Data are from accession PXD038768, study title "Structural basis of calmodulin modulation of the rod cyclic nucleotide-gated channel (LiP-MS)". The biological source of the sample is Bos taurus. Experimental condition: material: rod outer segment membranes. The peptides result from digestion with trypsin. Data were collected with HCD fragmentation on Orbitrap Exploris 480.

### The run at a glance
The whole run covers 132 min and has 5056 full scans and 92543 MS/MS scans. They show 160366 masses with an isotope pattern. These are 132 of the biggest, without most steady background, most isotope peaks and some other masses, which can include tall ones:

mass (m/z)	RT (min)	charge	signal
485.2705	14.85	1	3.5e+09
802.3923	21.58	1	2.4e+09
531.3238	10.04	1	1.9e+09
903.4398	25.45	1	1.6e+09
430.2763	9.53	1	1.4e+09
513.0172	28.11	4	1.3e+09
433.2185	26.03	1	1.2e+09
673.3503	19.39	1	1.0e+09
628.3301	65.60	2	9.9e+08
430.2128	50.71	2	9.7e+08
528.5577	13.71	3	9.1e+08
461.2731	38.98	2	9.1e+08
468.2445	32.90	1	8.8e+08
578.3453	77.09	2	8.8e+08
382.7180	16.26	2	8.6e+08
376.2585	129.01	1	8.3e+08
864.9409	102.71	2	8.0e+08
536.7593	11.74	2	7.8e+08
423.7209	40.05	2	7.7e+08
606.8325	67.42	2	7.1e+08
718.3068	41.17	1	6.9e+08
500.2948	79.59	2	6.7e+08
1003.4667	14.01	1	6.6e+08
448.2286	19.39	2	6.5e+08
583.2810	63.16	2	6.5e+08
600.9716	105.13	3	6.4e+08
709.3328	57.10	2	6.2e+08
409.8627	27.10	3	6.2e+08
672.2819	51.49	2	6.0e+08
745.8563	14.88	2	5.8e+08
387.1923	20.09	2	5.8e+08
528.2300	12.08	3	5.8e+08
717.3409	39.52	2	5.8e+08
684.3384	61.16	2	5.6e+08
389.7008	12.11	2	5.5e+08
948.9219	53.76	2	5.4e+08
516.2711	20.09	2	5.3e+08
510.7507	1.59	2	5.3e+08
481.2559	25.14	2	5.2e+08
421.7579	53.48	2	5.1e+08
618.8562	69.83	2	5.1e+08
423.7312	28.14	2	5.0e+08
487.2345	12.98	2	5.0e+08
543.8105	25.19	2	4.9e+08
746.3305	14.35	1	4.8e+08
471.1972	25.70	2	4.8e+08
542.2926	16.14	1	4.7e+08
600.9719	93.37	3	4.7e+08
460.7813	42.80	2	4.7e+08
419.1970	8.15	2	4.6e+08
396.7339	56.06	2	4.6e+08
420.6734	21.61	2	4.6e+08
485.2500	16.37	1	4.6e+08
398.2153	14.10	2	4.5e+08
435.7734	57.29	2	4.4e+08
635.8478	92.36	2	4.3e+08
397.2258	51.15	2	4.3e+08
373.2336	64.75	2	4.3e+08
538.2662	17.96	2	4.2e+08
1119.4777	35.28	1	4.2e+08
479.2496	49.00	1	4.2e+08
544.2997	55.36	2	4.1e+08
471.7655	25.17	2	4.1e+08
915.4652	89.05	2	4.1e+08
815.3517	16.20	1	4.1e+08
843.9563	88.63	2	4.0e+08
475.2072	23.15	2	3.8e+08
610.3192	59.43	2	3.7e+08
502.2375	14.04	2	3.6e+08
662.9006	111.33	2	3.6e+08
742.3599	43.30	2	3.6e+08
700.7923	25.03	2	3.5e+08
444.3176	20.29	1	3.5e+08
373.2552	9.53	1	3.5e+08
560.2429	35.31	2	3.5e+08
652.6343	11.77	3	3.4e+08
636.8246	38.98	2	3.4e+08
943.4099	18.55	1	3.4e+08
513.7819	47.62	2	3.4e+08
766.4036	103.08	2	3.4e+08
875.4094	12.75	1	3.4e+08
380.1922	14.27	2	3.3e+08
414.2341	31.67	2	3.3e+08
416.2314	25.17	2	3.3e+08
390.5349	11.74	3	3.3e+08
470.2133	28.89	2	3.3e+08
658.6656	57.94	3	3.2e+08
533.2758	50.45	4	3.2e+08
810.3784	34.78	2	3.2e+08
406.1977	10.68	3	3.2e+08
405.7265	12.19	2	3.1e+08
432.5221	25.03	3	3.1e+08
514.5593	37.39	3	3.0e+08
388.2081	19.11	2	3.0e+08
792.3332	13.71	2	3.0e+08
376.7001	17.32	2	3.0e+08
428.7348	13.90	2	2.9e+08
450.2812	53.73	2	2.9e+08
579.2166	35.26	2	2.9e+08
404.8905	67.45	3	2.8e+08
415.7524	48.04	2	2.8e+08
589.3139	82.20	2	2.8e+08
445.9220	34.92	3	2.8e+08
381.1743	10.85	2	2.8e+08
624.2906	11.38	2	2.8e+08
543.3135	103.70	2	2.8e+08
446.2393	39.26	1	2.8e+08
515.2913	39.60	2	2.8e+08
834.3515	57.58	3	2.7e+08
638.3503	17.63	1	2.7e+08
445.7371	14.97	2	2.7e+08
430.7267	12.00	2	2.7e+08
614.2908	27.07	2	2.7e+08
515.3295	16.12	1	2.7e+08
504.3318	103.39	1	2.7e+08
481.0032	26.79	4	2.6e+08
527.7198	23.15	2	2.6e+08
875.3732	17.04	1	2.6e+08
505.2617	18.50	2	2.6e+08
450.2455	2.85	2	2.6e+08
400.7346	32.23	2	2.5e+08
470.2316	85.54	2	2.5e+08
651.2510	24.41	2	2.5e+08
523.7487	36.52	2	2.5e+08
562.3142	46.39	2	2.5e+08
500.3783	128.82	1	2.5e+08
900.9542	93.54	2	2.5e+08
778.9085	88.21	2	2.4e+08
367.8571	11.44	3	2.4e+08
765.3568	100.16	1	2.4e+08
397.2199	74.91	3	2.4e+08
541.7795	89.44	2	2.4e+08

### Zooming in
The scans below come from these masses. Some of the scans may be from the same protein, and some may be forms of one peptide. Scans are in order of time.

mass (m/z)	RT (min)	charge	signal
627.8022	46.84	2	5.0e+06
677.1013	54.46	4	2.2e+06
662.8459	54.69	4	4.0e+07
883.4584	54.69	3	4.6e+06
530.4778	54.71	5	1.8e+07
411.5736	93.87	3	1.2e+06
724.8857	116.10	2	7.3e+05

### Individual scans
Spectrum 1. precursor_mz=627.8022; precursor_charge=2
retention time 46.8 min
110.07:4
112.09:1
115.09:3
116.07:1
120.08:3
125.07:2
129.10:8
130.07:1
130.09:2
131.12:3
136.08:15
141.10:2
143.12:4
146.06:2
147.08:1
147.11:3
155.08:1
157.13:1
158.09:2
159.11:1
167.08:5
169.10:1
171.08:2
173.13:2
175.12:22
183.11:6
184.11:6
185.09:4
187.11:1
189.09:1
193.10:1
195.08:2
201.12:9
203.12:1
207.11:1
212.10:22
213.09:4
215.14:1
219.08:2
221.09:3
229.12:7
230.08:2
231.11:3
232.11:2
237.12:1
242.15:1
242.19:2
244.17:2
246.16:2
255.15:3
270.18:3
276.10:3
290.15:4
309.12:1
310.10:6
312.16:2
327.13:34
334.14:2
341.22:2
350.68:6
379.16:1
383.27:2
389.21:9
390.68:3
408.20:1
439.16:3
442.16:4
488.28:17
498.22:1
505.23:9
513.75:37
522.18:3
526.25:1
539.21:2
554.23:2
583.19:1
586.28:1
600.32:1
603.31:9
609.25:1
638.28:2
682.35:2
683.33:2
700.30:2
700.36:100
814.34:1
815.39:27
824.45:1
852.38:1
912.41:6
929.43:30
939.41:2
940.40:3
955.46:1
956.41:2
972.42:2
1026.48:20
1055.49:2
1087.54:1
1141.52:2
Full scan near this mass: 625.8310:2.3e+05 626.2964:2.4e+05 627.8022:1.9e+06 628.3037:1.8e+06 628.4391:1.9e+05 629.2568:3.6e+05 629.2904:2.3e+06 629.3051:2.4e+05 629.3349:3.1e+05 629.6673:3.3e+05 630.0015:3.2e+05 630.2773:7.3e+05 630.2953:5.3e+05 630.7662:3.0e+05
Assignment: LDPNDPDVVDR
Chance of being right: 99%
Annotated peaks: [(112.09, "R-NH3 immonium"), (158.09, "y1-NH3"), (175.12, "y1"), (184.11, "int. PN-CO"), (185.09, "int. DP-CO"), (201.12, "a2"), (212.10, "int. PN"), (213.09, "int. DP"), (229.12, "b2"), (230.08, "int. ND"), (290.15, "y2"), (312.16, "int. PDV"), (327.13, "int. DPN"), (350.68, "y6^2"), (389.21, "y3"), (408.20, "y7^2"), (442.16, "int. DPND"), (488.28, "y4"), (505.23, "y9-NH3^2"), (513.75, "y9^2"), (526.25, "int. PDVVD"), (539.21, "int. PNDPD"), (586.28, "y5-NH3"), (603.31, "y5"), (638.28, "int. PNDPDV"), (682.35, "y6-H2O"), (683.33, "y6-NH3"), (700.36, "y6"), (815.39, "y7"), (912.41, "y8-NH3"), (929.43, "y8"), (1026.48, "y9"), (1141.52, "y10")]

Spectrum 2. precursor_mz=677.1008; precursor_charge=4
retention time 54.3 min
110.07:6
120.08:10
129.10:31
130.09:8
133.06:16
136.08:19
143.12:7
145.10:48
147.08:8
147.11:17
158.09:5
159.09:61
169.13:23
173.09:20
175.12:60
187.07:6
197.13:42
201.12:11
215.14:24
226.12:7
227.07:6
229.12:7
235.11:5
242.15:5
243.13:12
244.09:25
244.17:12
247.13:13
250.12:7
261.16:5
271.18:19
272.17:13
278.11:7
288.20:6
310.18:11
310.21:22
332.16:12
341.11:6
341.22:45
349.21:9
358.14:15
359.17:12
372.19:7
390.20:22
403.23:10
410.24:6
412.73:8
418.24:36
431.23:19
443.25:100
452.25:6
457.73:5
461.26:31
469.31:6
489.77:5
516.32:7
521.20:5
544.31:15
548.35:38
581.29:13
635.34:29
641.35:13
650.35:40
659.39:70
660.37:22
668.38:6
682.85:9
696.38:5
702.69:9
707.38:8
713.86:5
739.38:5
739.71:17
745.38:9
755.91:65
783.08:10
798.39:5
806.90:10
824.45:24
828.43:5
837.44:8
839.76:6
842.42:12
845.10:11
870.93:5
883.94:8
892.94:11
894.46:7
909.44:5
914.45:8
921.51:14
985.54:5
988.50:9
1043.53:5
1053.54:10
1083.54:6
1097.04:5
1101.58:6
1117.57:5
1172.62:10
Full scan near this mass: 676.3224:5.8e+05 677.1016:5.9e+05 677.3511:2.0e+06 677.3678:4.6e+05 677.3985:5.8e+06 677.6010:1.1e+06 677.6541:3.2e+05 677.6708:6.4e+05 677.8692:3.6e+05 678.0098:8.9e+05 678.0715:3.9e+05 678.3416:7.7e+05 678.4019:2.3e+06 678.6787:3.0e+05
Assignment: TAWLQGAGPH[+57.0215]RPAPGETPPEEKPPK
Chance of being right: 55%
Close rivals: TAWLQGAGPHRPAPGE[+57.0215]TPPEEKPPK (10%)
The peaks do not settle the modification site.
Annotated peaks (first sequence): [(110.07, "H immonium"), (129.10, "y1-H2O"), (130.09, "y1-NH3"), (145.10, "a2"), (147.11, "y1"), (159.09, "W immonium"), (173.09, "b2"), (226.12, "int. AGP"), (244.17, "y2"), (341.22, "y3"), (359.17, "b3"), (412.73, "y7^2"), (452.25, "y8-H2O^2"), (461.26, "y8^2"), (469.31, "y4"), (581.29, "int. PPEEK"), (702.69, "y20^3"), (745.38, "y21^3"), (783.08, "y22^3"), (824.45, "y7"), (842.42, "b16^2"), (845.10, "y23^3"), (883.94, "b17-H2O^2"), (892.94, "b17^2"), (921.51, "y8"), (1053.54, "y20^2"), (1117.57, "y21^2")]

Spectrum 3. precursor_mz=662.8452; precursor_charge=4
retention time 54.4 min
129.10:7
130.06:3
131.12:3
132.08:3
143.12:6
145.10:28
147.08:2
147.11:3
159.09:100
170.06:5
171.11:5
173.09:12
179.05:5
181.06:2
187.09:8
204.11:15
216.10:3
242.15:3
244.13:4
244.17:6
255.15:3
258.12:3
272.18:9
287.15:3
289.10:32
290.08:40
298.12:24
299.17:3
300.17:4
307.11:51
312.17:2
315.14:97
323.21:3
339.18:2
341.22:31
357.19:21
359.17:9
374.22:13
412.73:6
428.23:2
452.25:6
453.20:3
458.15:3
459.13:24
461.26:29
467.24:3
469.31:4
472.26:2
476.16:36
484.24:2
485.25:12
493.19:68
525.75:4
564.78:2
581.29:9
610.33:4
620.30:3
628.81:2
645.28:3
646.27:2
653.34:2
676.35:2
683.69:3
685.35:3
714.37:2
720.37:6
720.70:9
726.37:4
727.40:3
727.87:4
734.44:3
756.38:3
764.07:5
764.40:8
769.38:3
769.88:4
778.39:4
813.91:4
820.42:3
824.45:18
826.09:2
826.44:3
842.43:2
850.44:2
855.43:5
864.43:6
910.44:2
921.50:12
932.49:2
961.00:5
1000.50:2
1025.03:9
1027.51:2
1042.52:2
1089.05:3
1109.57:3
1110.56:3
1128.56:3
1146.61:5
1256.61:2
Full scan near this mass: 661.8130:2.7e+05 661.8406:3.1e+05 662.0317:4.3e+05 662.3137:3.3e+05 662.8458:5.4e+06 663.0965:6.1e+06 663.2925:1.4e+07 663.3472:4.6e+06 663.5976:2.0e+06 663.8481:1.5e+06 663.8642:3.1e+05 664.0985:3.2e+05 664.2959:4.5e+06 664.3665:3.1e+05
Assignment: TAWLQGAGPHRPAPGETPPEEKPPK
Chance of being right: 99%
Annotated peaks: [(129.10, "y1-H2O"), (145.10, "a2"), (147.11, "y1"), (159.09, "W immonium"), (171.11, "y3^2"), (173.09, "b2"), (244.17, "y2"), (299.17, "int. LQG"), (323.21, "y3-H2O"), (341.22, "y3"), (359.17, "b3"), (412.73, "y7^2"), (428.23, "int. WLQ"), (452.25, "y8-H2O^2"), (453.20, "int. PPEE"), (461.26, "y8^2"), (469.31, "y4"), (472.26, "b4"), (484.24, "int. PEEK"), (485.25, "int. WLQG"), (581.29, "int. PPEEK"), (653.34, "y12^2"), (683.69, "y20^3"), (726.37, "y21^3"), (727.40, "y6"), (764.07, "y22^3"), (764.40, "y22^3 M+1"), (813.91, "b16^2"), (824.45, "y7"), (826.09, "y23^3"), (855.43, "b17-H2O^2"), (864.43, "b17^2"), (921.50, "y8"), (932.49, "y17^2"), (961.00, "y18^2"), (1025.03, "y20^2"), (1089.05, "y21^2")]

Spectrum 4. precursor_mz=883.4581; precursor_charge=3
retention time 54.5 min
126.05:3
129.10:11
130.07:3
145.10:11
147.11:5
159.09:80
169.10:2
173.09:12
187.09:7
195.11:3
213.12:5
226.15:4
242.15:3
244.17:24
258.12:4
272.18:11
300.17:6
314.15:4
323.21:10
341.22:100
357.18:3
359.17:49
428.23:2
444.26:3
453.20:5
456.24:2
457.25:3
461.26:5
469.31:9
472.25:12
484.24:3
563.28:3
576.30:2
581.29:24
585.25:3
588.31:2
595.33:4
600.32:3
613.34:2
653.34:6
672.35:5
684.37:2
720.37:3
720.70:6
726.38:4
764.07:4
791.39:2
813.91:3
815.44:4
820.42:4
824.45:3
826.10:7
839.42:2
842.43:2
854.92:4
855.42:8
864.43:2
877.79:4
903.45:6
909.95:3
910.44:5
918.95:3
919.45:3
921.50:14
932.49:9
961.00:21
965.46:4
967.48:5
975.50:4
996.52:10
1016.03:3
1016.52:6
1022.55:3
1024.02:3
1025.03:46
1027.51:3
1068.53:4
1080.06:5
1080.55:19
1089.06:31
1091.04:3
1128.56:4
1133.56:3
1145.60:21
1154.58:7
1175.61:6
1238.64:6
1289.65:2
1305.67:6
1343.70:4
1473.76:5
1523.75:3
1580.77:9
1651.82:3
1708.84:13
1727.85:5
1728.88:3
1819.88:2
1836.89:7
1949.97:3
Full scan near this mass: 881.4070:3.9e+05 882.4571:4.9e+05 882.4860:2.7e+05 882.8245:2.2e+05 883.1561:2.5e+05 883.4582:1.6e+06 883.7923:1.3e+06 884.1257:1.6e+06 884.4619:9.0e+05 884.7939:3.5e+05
Same neutral mass as scan 3, at another charge and at about the same time. The peaks in common include scan 3's y8^2, y12^2, y17^2, y18^2, y20^2, y21^2, y22^3 and y23^3.
Assignment: TAWLQGAGPHRPAPGETPPEEKPPK
Chance of being right: 99%
Annotated peaks: [(129.10, "y1-H2O"), (145.10, "a2"), (147.11, "y1"), (159.09, "W immonium"), (169.10, "int. PA"), (173.09, "b2"), (195.11, "int. PP"), (226.15, "y2-H2O"), (242.15, "int. LQ"), (244.17, "y2"), (258.12, "int. AW"), (272.18, "int. WL-CO"), (300.17, "int. WL"), (314.15, "int. QGAG"), (323.21, "y3-H2O"), (341.22, "y3"), (359.17, "b3"), (428.23, "int. WLQ"), (444.26, "a4"), (453.20, "int. PPEE"), (461.26, "y8^2"), (469.31, "y4"), (472.25, "b4"), (484.24, "int. PEEK"), (576.30, "y10^2"), (581.29, "int. PPEEK"), (588.31, "b11^2"), (600.32, "b5"), (653.34, "y12^2"), (672.35, "b13^2"), (764.07, "y22^3"), (813.91, "b16^2"), (815.44, "y15^2"), (824.45, "y7"), (826.10, "y23^3"), (855.42, "b17-H2O^2"), (864.43, "b17^2"), (877.79, "precursor-NH3^3"), (921.50, "y8"), (932.49, "y17^2"), (961.00, "y18^2"), (996.52, "y19^2"), (1016.03, "y20-H2O^2"), (1016.52, "y20-NH3^2"), (1022.55, "y9"), (1025.03, "y20^2"), (1080.06, "y21-H2O^2"), (1080.55, "y21-NH3^2"), (1089.06, "y21^2"), (1145.60, "y22^2"), (1154.58, "b22^2"), (1175.61, "b11"), (1238.64, "y23^2"), (1305.67, "y12"), (1343.70, "b13"), (1473.76, "y14"), (1727.85, "b17")]

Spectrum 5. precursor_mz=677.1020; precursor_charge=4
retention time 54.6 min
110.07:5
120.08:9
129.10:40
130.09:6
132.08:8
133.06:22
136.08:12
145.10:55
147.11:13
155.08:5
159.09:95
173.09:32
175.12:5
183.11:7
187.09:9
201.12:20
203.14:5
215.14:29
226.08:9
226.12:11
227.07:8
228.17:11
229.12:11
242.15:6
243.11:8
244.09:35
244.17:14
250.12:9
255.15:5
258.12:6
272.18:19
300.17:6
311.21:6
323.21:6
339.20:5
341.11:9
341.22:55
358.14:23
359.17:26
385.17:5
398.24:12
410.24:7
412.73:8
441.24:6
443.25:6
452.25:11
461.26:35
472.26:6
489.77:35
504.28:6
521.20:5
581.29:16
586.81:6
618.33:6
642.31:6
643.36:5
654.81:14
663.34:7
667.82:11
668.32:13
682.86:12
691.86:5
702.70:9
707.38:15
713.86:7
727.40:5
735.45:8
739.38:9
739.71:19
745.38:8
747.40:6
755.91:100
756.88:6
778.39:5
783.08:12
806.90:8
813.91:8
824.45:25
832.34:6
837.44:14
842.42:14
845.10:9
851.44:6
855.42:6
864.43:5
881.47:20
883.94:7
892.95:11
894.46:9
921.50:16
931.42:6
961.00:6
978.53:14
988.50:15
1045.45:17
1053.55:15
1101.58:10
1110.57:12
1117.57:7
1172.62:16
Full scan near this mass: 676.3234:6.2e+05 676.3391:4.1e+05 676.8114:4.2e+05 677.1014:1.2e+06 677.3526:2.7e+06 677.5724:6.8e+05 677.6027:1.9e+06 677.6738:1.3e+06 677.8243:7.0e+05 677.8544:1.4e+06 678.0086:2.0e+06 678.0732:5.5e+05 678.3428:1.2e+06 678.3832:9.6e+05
Assignment: TAWLQGAGPH[+57.0215]RPAPGETPPEEKPPK
Chance of being right: 50%
Close rivals: TAWLQGAGPHRPAPGE[+57.0215]TPPEEKPPK (5%)
The peaks do not settle the modification site.
Annotated peaks (first sequence): [(110.07, "H immonium"), (129.10, "y1-H2O"), (130.09, "y1-NH3"), (145.10, "a2"), (147.11, "y1"), (155.08, "b2-H2O"), (159.09, "W immonium"), (173.09, "b2"), (226.12, "int. AGP"), (244.17, "y2"), (323.21, "y3-H2O"), (341.22, "y3"), (359.17, "b3"), (385.17, "int. PGET"), (412.73, "y7^2"), (452.25, "y8-H2O^2"), (461.26, "y8^2"), (472.26, "b4"), (581.29, "int. PPEEK"), (691.86, "b13-H2O^2"), (702.70, "y20^3"), (727.40, "y6"), (745.38, "y21^3"), (783.08, "y22^3"), (824.45, "y7"), (842.42, "b16^2"), (845.10, "y23^3"), (864.43, "b9-H2O"), (883.94, "b17-H2O^2"), (892.95, "b17^2"), (921.50, "y8"), (961.00, "y17^2"), (1053.55, "y20^2"), (1117.57, "y21^2")]

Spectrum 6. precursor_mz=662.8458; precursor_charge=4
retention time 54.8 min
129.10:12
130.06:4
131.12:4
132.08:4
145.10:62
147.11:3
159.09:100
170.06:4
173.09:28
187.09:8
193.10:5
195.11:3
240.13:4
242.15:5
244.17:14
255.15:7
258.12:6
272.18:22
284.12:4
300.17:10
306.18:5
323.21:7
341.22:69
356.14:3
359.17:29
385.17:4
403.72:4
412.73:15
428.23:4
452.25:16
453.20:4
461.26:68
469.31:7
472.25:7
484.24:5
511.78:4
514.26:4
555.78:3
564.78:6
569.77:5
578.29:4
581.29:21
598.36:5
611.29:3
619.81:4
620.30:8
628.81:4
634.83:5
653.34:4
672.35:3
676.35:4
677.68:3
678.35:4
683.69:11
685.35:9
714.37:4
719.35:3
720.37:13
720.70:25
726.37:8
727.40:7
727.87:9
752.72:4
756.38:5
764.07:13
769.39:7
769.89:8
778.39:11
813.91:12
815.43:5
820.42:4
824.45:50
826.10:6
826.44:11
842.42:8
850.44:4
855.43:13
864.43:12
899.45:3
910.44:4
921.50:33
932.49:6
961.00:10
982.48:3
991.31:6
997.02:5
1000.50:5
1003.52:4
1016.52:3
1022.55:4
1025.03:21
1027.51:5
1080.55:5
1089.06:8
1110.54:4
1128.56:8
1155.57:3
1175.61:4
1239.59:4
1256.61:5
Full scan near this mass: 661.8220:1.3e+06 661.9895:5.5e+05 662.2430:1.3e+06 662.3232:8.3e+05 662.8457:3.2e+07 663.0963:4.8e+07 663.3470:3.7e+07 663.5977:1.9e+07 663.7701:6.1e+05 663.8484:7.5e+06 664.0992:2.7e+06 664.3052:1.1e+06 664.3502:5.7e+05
The same neutral mass as scan 4, in a different charge state and at about the same time. Recurring here: scan 4's y12^2, y15^2, y17^2, y18^2, y20^2, y21^2, y22^3 and y23^3.
Assignment: TAWLQGAGPHRPAPGETPPEEKPPK
Chance of being right: 99%
Annotated peaks: [(129.10, "y1-H2O"), (145.10, "a2"), (147.11, "y1"), (159.09, "W immonium"), (173.09, "b2"), (195.11, "int. PP"), (242.15, "int. LQ"), (244.17, "y2"), (258.12, "int. AW"), (272.18, "int. WL-CO"), (284.12, "int. PGE"), (300.17, "int. WL"), (323.21, "y3-H2O"), (341.22, "y3"), (356.14, "int. PEE"), (359.17, "b3"), (385.17, "int. PGET"), (403.72, "y7-H2O^2"), (412.73, "y7^2"), (428.23, "int. WLQ"), (452.25, "y8-H2O^2"), (453.20, "int. PPEE"), (461.26, "y8^2"), (469.31, "y4"), (472.25, "b4"), (484.24, "int. PEEK"), (511.78, "y9^2"), (581.29, "int. PPEEK"), (598.36, "y5"), (653.34, "y12^2"), (672.35, "b13^2"), (678.35, "int. PPEEKP"), (683.69, "y20^3"), (726.37, "y21^3"), (727.40, "y6"), (764.07, "y22^3"), (813.91, "b16^2"), (815.43, "y15^2"), (824.45, "y7"), (826.10, "y23^3"), (826.44, "y23^3 M+1"), (855.43, "b17-H2O^2"), (864.43, "b17^2"), (921.50, "y8"), (932.49, "y17^2"), (961.00, "y18^2"), (1016.52, "y20-NH3^2"), (1022.55, "y9"), (1025.03, "y20^2"), (1080.55, "y21-NH3^2"), (1089.06, "y21^2"), (1175.61, "b11")]

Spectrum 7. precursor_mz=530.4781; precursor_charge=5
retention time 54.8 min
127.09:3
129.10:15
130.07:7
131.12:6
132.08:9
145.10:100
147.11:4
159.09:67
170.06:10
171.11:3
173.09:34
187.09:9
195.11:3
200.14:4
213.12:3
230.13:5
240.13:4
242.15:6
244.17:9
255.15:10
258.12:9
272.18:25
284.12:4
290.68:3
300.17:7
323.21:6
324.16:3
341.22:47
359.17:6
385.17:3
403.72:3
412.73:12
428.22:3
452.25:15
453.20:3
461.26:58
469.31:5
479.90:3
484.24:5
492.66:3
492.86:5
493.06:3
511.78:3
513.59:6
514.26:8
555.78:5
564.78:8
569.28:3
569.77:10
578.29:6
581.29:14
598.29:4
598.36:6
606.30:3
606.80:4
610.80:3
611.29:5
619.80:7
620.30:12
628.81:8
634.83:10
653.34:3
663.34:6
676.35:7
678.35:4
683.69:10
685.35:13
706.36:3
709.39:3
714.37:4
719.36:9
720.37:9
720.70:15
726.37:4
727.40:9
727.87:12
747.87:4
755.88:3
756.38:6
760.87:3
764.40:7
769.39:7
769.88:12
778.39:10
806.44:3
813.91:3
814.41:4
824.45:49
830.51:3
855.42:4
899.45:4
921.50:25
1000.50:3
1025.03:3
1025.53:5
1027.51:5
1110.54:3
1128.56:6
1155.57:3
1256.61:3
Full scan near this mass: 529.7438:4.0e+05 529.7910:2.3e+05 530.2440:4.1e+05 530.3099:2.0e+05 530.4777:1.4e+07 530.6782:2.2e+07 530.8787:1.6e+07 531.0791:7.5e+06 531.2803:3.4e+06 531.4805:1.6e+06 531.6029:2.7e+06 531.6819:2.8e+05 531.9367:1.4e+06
The same neutral mass as scan 6, in a different charge state and at about the same time. The peaks in common include scan 6's y7^2, y8, y8^2, y9^2, y12^2, y20^2, y20^3 and y21^3.
Assignment: TAWLQGAGPHRPAPGETPPEEKPPK
Chance of being right: 99%
Annotated peaks: [(129.10, "y1-H2O"), (145.10, "a2"), (147.11, "y1"), (159.09, "W immonium"), (171.11, "y3^2"), (173.09, "b2"), (195.11, "int. PP"), (230.13, "int. AW-CO"), (242.15, "int. LQ"), (244.17, "y2"), (258.12, "int. AW"), (272.18, "int. WL-CO"), (284.12, "int. PGE"), (290.68, "y5-H2O^2"), (300.17, "int. WL"), (323.21, "y3-H2O"), (324.16, "int. PPE"), (341.22, "y3"), (359.17, "b3"), (385.17, "int. PGET"), (403.72, "y7-H2O^2"), (412.73, "y7^2"), (452.25, "y8-H2O^2"), (453.20, "int. PPEE"), (461.26, "y8^2"), (469.31, "y4"), (484.24, "int. PEEK"), (511.78, "y9^2"), (581.29, "int. PPEEK"), (598.36, "y5"), (653.34, "y12^2"), (663.34, "b13-H2O^2"), (678.35, "int. PPEEKP"), (683.69, "y20^3"), (709.39, "y6-H2O"), (726.37, "y21^3"), (727.40, "y6"), (806.44, "y7-H2O"), (813.91, "b16^2"), (814.41, "b16^2 M+1"), (824.45, "y7"), (855.42, "b17-H2O^2"), (921.50, "y8"), (1025.03, "y20^2"), (1025.53, "y20^2 M+1")]

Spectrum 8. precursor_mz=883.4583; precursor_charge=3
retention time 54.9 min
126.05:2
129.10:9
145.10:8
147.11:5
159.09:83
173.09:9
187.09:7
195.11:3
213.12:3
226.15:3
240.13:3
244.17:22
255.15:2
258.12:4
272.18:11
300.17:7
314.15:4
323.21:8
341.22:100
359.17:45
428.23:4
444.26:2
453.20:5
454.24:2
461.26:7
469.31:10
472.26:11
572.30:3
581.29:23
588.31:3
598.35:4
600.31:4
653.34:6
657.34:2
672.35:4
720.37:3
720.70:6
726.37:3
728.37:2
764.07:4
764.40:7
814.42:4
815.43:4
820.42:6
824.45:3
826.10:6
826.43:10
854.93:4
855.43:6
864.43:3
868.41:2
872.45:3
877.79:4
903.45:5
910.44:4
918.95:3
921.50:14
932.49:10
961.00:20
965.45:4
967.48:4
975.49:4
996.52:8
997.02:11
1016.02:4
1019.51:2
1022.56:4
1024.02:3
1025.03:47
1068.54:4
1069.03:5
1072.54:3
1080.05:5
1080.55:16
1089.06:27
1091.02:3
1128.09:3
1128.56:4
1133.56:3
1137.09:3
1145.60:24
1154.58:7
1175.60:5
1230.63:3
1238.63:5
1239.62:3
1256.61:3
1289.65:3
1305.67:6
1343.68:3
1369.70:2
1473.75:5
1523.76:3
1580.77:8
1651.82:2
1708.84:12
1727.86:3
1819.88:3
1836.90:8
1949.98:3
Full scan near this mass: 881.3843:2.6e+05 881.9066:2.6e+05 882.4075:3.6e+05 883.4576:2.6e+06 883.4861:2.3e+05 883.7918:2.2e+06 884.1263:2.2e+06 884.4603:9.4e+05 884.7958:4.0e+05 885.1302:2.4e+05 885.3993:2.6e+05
Same precursor as scan 4 and at about the same time. The peaks in common include scan 4's y18^2, y19^2, y20^2, y21^2, y22^2, y22^3, y23^2 and y23^3.
Assignment: TAWLQGAGPHRPAPGETPPEEKPPK
Chance of being right: 99%
Annotated peaks: [(129.10, "y1-H2O"), (145.10, "a2"), (147.11, "y1"), (159.09, "W immonium"), (173.09, "b2"), (195.11, "int. PP"), (226.15, "y2-H2O"), (244.17, "y2"), (258.12, "int. AW"), (272.18, "int. WL-CO"), (300.17, "int. WL"), (323.21, "y3-H2O"), (341.22, "y3"), (359.17, "b3"), (428.23, "int. WLQ"), (444.26, "a4"), (453.20, "int. PPEE"), (454.24, "b4-H2O"), (461.26, "y8^2"), (469.31, "y4"), (472.26, "b4"), (581.29, "int. PPEEK"), (588.31, "b11^2"), (598.35, "y5"), (600.31, "b5"), (653.34, "y12^2"), (657.34, "b6"), (672.35, "b13^2"), (728.37, "b7"), (764.07, "y22^3"), (764.40, "y22^3 M+1"), (815.43, "y15^2"), (824.45, "y7"), (826.10, "y23^3"), (826.43, "y23^3 M+1"), (855.43, "b17-H2O^2"), (864.43, "b17^2"), (877.79, "precursor-NH3^3"), (921.50, "y8"), (932.49, "y17^2"), (961.00, "y18^2"), (996.52, "y19^2"), (997.02, "y19^2 M+1"), (1016.02, "y20-H2O^2"), (1019.51, "b10"), (1022.56, "y9"), (1025.03, "y20^2"), (1080.05, "y21-H2O^2"), (1080.55, "y21-NH3^2"), (1089.06, "y21^2"), (1137.09, "y22-NH3^2"), (1145.60, "y22^2"), (1154.58, "b22^2"), (1175.60, "b11"), (1238.63, "y23^2"), (1305.67, "y12"), (1343.68, "b13"), (1473.75, "y14"), (1727.86, "b17")]

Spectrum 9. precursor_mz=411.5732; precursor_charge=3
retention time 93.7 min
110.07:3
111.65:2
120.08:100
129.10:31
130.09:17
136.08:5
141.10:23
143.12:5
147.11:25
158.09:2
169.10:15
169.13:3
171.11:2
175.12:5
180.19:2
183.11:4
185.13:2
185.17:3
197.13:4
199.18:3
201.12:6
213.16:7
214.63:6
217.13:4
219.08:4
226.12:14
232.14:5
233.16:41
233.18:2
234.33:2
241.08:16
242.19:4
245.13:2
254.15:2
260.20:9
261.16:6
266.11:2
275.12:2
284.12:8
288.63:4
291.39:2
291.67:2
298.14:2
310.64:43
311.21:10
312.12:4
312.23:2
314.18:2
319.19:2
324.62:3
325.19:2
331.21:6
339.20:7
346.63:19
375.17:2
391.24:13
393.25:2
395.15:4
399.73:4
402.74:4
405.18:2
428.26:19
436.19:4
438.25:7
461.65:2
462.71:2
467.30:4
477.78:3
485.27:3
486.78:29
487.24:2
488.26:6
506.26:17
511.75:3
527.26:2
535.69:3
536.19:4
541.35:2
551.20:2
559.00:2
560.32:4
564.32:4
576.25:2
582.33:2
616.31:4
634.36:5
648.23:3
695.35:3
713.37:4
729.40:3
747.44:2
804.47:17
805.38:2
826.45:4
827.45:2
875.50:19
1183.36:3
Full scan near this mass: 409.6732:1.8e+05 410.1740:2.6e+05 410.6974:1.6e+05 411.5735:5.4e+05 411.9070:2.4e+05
Assignment: LFPAGLKDMLK
Chance of being right: 99%
Annotated peaks: [(120.08, "F immonium"), (129.10, "y1-H2O"), (130.09, "y1-NH3"), (141.10, "int. PA-CO"), (143.12, "int. GL-CO"), (147.11, "y1"), (169.10, "int. PA"), (171.11, "int. GL"), (217.13, "int. FP-CO"), (226.12, "int. PAG"), (233.16, "a2"), (242.19, "y2-H2O"), (245.13, "int. FP"), (260.20, "y2"), (261.16, "b2"), (339.20, "int. PAGL"), (375.17, "int. KDM"), (391.24, "y3"), (402.74, "y7^2"), (438.25, "y8^2"), (467.30, "int. PAGLK"), (477.78, "y9-H2O^2"), (486.78, "y9^2"), (488.26, "y4-H2O"), (506.26, "y4"), (560.32, "y10^2"), (582.33, "int. PAGLKD"), (634.36, "y5"), (747.44, "y6"), (804.47, "y7"), (875.50, "y8")]

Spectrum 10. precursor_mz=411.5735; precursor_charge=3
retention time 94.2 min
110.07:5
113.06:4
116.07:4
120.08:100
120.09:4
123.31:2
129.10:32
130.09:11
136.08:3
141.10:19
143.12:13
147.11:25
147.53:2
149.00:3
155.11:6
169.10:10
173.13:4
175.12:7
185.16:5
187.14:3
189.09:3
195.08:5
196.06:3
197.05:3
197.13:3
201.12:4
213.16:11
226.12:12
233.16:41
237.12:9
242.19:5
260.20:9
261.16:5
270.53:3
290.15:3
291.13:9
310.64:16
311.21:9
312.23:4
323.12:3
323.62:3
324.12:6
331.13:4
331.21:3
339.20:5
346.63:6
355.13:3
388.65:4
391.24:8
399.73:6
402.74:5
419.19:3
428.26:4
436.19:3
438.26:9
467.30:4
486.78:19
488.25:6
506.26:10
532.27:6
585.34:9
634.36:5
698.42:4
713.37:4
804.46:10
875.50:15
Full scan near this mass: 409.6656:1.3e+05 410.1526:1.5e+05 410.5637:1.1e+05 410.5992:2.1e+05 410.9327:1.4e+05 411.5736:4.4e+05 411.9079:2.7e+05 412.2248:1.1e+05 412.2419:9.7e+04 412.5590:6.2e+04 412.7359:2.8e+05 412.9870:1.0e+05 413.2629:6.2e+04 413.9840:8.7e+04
Same precursor as scan 9 and at about the same time. Shared peaks include scan 9's y3, y4, y5, y7, y7^2, y8, y8^2 and y9^2.
Assignment: LFPAGLKDMLK
Chance of being right: 99%
Annotated peaks: [(120.08, "F immonium"), (129.10, "y1-H2O"), (130.09, "y1-NH3"), (141.10, "int. PA-CO"), (147.11, "y1"), (169.10, "int. PA"), (226.12, "int. PAG"), (233.16, "a2"), (242.19, "y2-H2O"), (260.20, "y2"), (261.16, "b2"), (339.20, "int. PAGL"), (391.24, "y3"), (402.74, "y7^2"), (438.26, "y8^2"), (467.30, "int. PAGLK"), (486.78, "y9^2"), (488.25, "y4-H2O"), (506.26, "y4"), (634.36, "y5"), (804.46, "y7"), (875.50, "y8")]

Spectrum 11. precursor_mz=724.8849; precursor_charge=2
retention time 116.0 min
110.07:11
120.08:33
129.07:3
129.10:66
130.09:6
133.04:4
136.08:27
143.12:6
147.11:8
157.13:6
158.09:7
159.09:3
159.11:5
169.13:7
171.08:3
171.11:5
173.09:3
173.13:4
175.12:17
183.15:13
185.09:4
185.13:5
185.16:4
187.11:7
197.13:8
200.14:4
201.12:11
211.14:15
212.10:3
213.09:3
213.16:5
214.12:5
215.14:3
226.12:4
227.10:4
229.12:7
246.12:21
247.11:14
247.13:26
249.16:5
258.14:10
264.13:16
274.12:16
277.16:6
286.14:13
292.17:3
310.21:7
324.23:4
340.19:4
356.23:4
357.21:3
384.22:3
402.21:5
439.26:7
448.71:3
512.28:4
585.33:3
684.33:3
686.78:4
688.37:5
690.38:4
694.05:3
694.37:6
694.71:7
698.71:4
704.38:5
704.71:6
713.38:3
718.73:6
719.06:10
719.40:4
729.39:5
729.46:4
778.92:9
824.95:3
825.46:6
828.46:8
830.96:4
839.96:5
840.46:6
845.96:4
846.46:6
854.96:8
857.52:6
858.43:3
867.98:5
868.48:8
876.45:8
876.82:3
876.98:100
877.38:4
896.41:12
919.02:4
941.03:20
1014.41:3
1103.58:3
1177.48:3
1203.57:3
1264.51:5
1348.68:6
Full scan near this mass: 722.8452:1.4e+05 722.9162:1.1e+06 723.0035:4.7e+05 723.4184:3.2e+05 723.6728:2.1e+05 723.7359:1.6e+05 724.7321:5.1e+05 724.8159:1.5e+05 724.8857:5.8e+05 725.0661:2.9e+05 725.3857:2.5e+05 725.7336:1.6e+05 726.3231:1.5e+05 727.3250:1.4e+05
Assignment: YLQTALEGLGGVID
Chance of being right: 50%
Annotated peaks: [(136.08, "Y immonium"), (229.12, "y2-H2O"), (247.13, "y2"), (249.16, "a2"), (277.16, "b2"), (690.38, "b6"), (858.43, "b8-H2O"), (876.45, "b8"), (1103.58, "b11")]

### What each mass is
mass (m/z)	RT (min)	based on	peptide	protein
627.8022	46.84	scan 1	LDPNDPDVVDR	ROM1
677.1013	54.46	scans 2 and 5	TAWLQGAGPH[+57.0215]RPAPGETPPEEKPPK (uncertain)	ROM1, if the peptide is right
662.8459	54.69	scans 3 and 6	TAWLQGAGPHRPAPGETPPEEKPPK	ROM1
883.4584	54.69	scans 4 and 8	TAWLQGAGPHRPAPGETPPEEKPPK	ROM1
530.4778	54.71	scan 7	TAWLQGAGPHRPAPGETPPEEKPPK	ROM1
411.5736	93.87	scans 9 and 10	LFPAGLKDMLK	ROM1
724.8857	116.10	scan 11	YLQTALEGLGGVID (uncertain)	ROM1, if the peptide is right

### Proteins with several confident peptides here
- Scans 1, 3, 4, 6, 7, 8, 9 and 10: 3 peptides of Rod outer segment membrane protein 1 (ROM1, P52205). These scans cover residues 188-198 and 310-345 of its 351 residues. Scans 2, 5 and 11 may belong here too.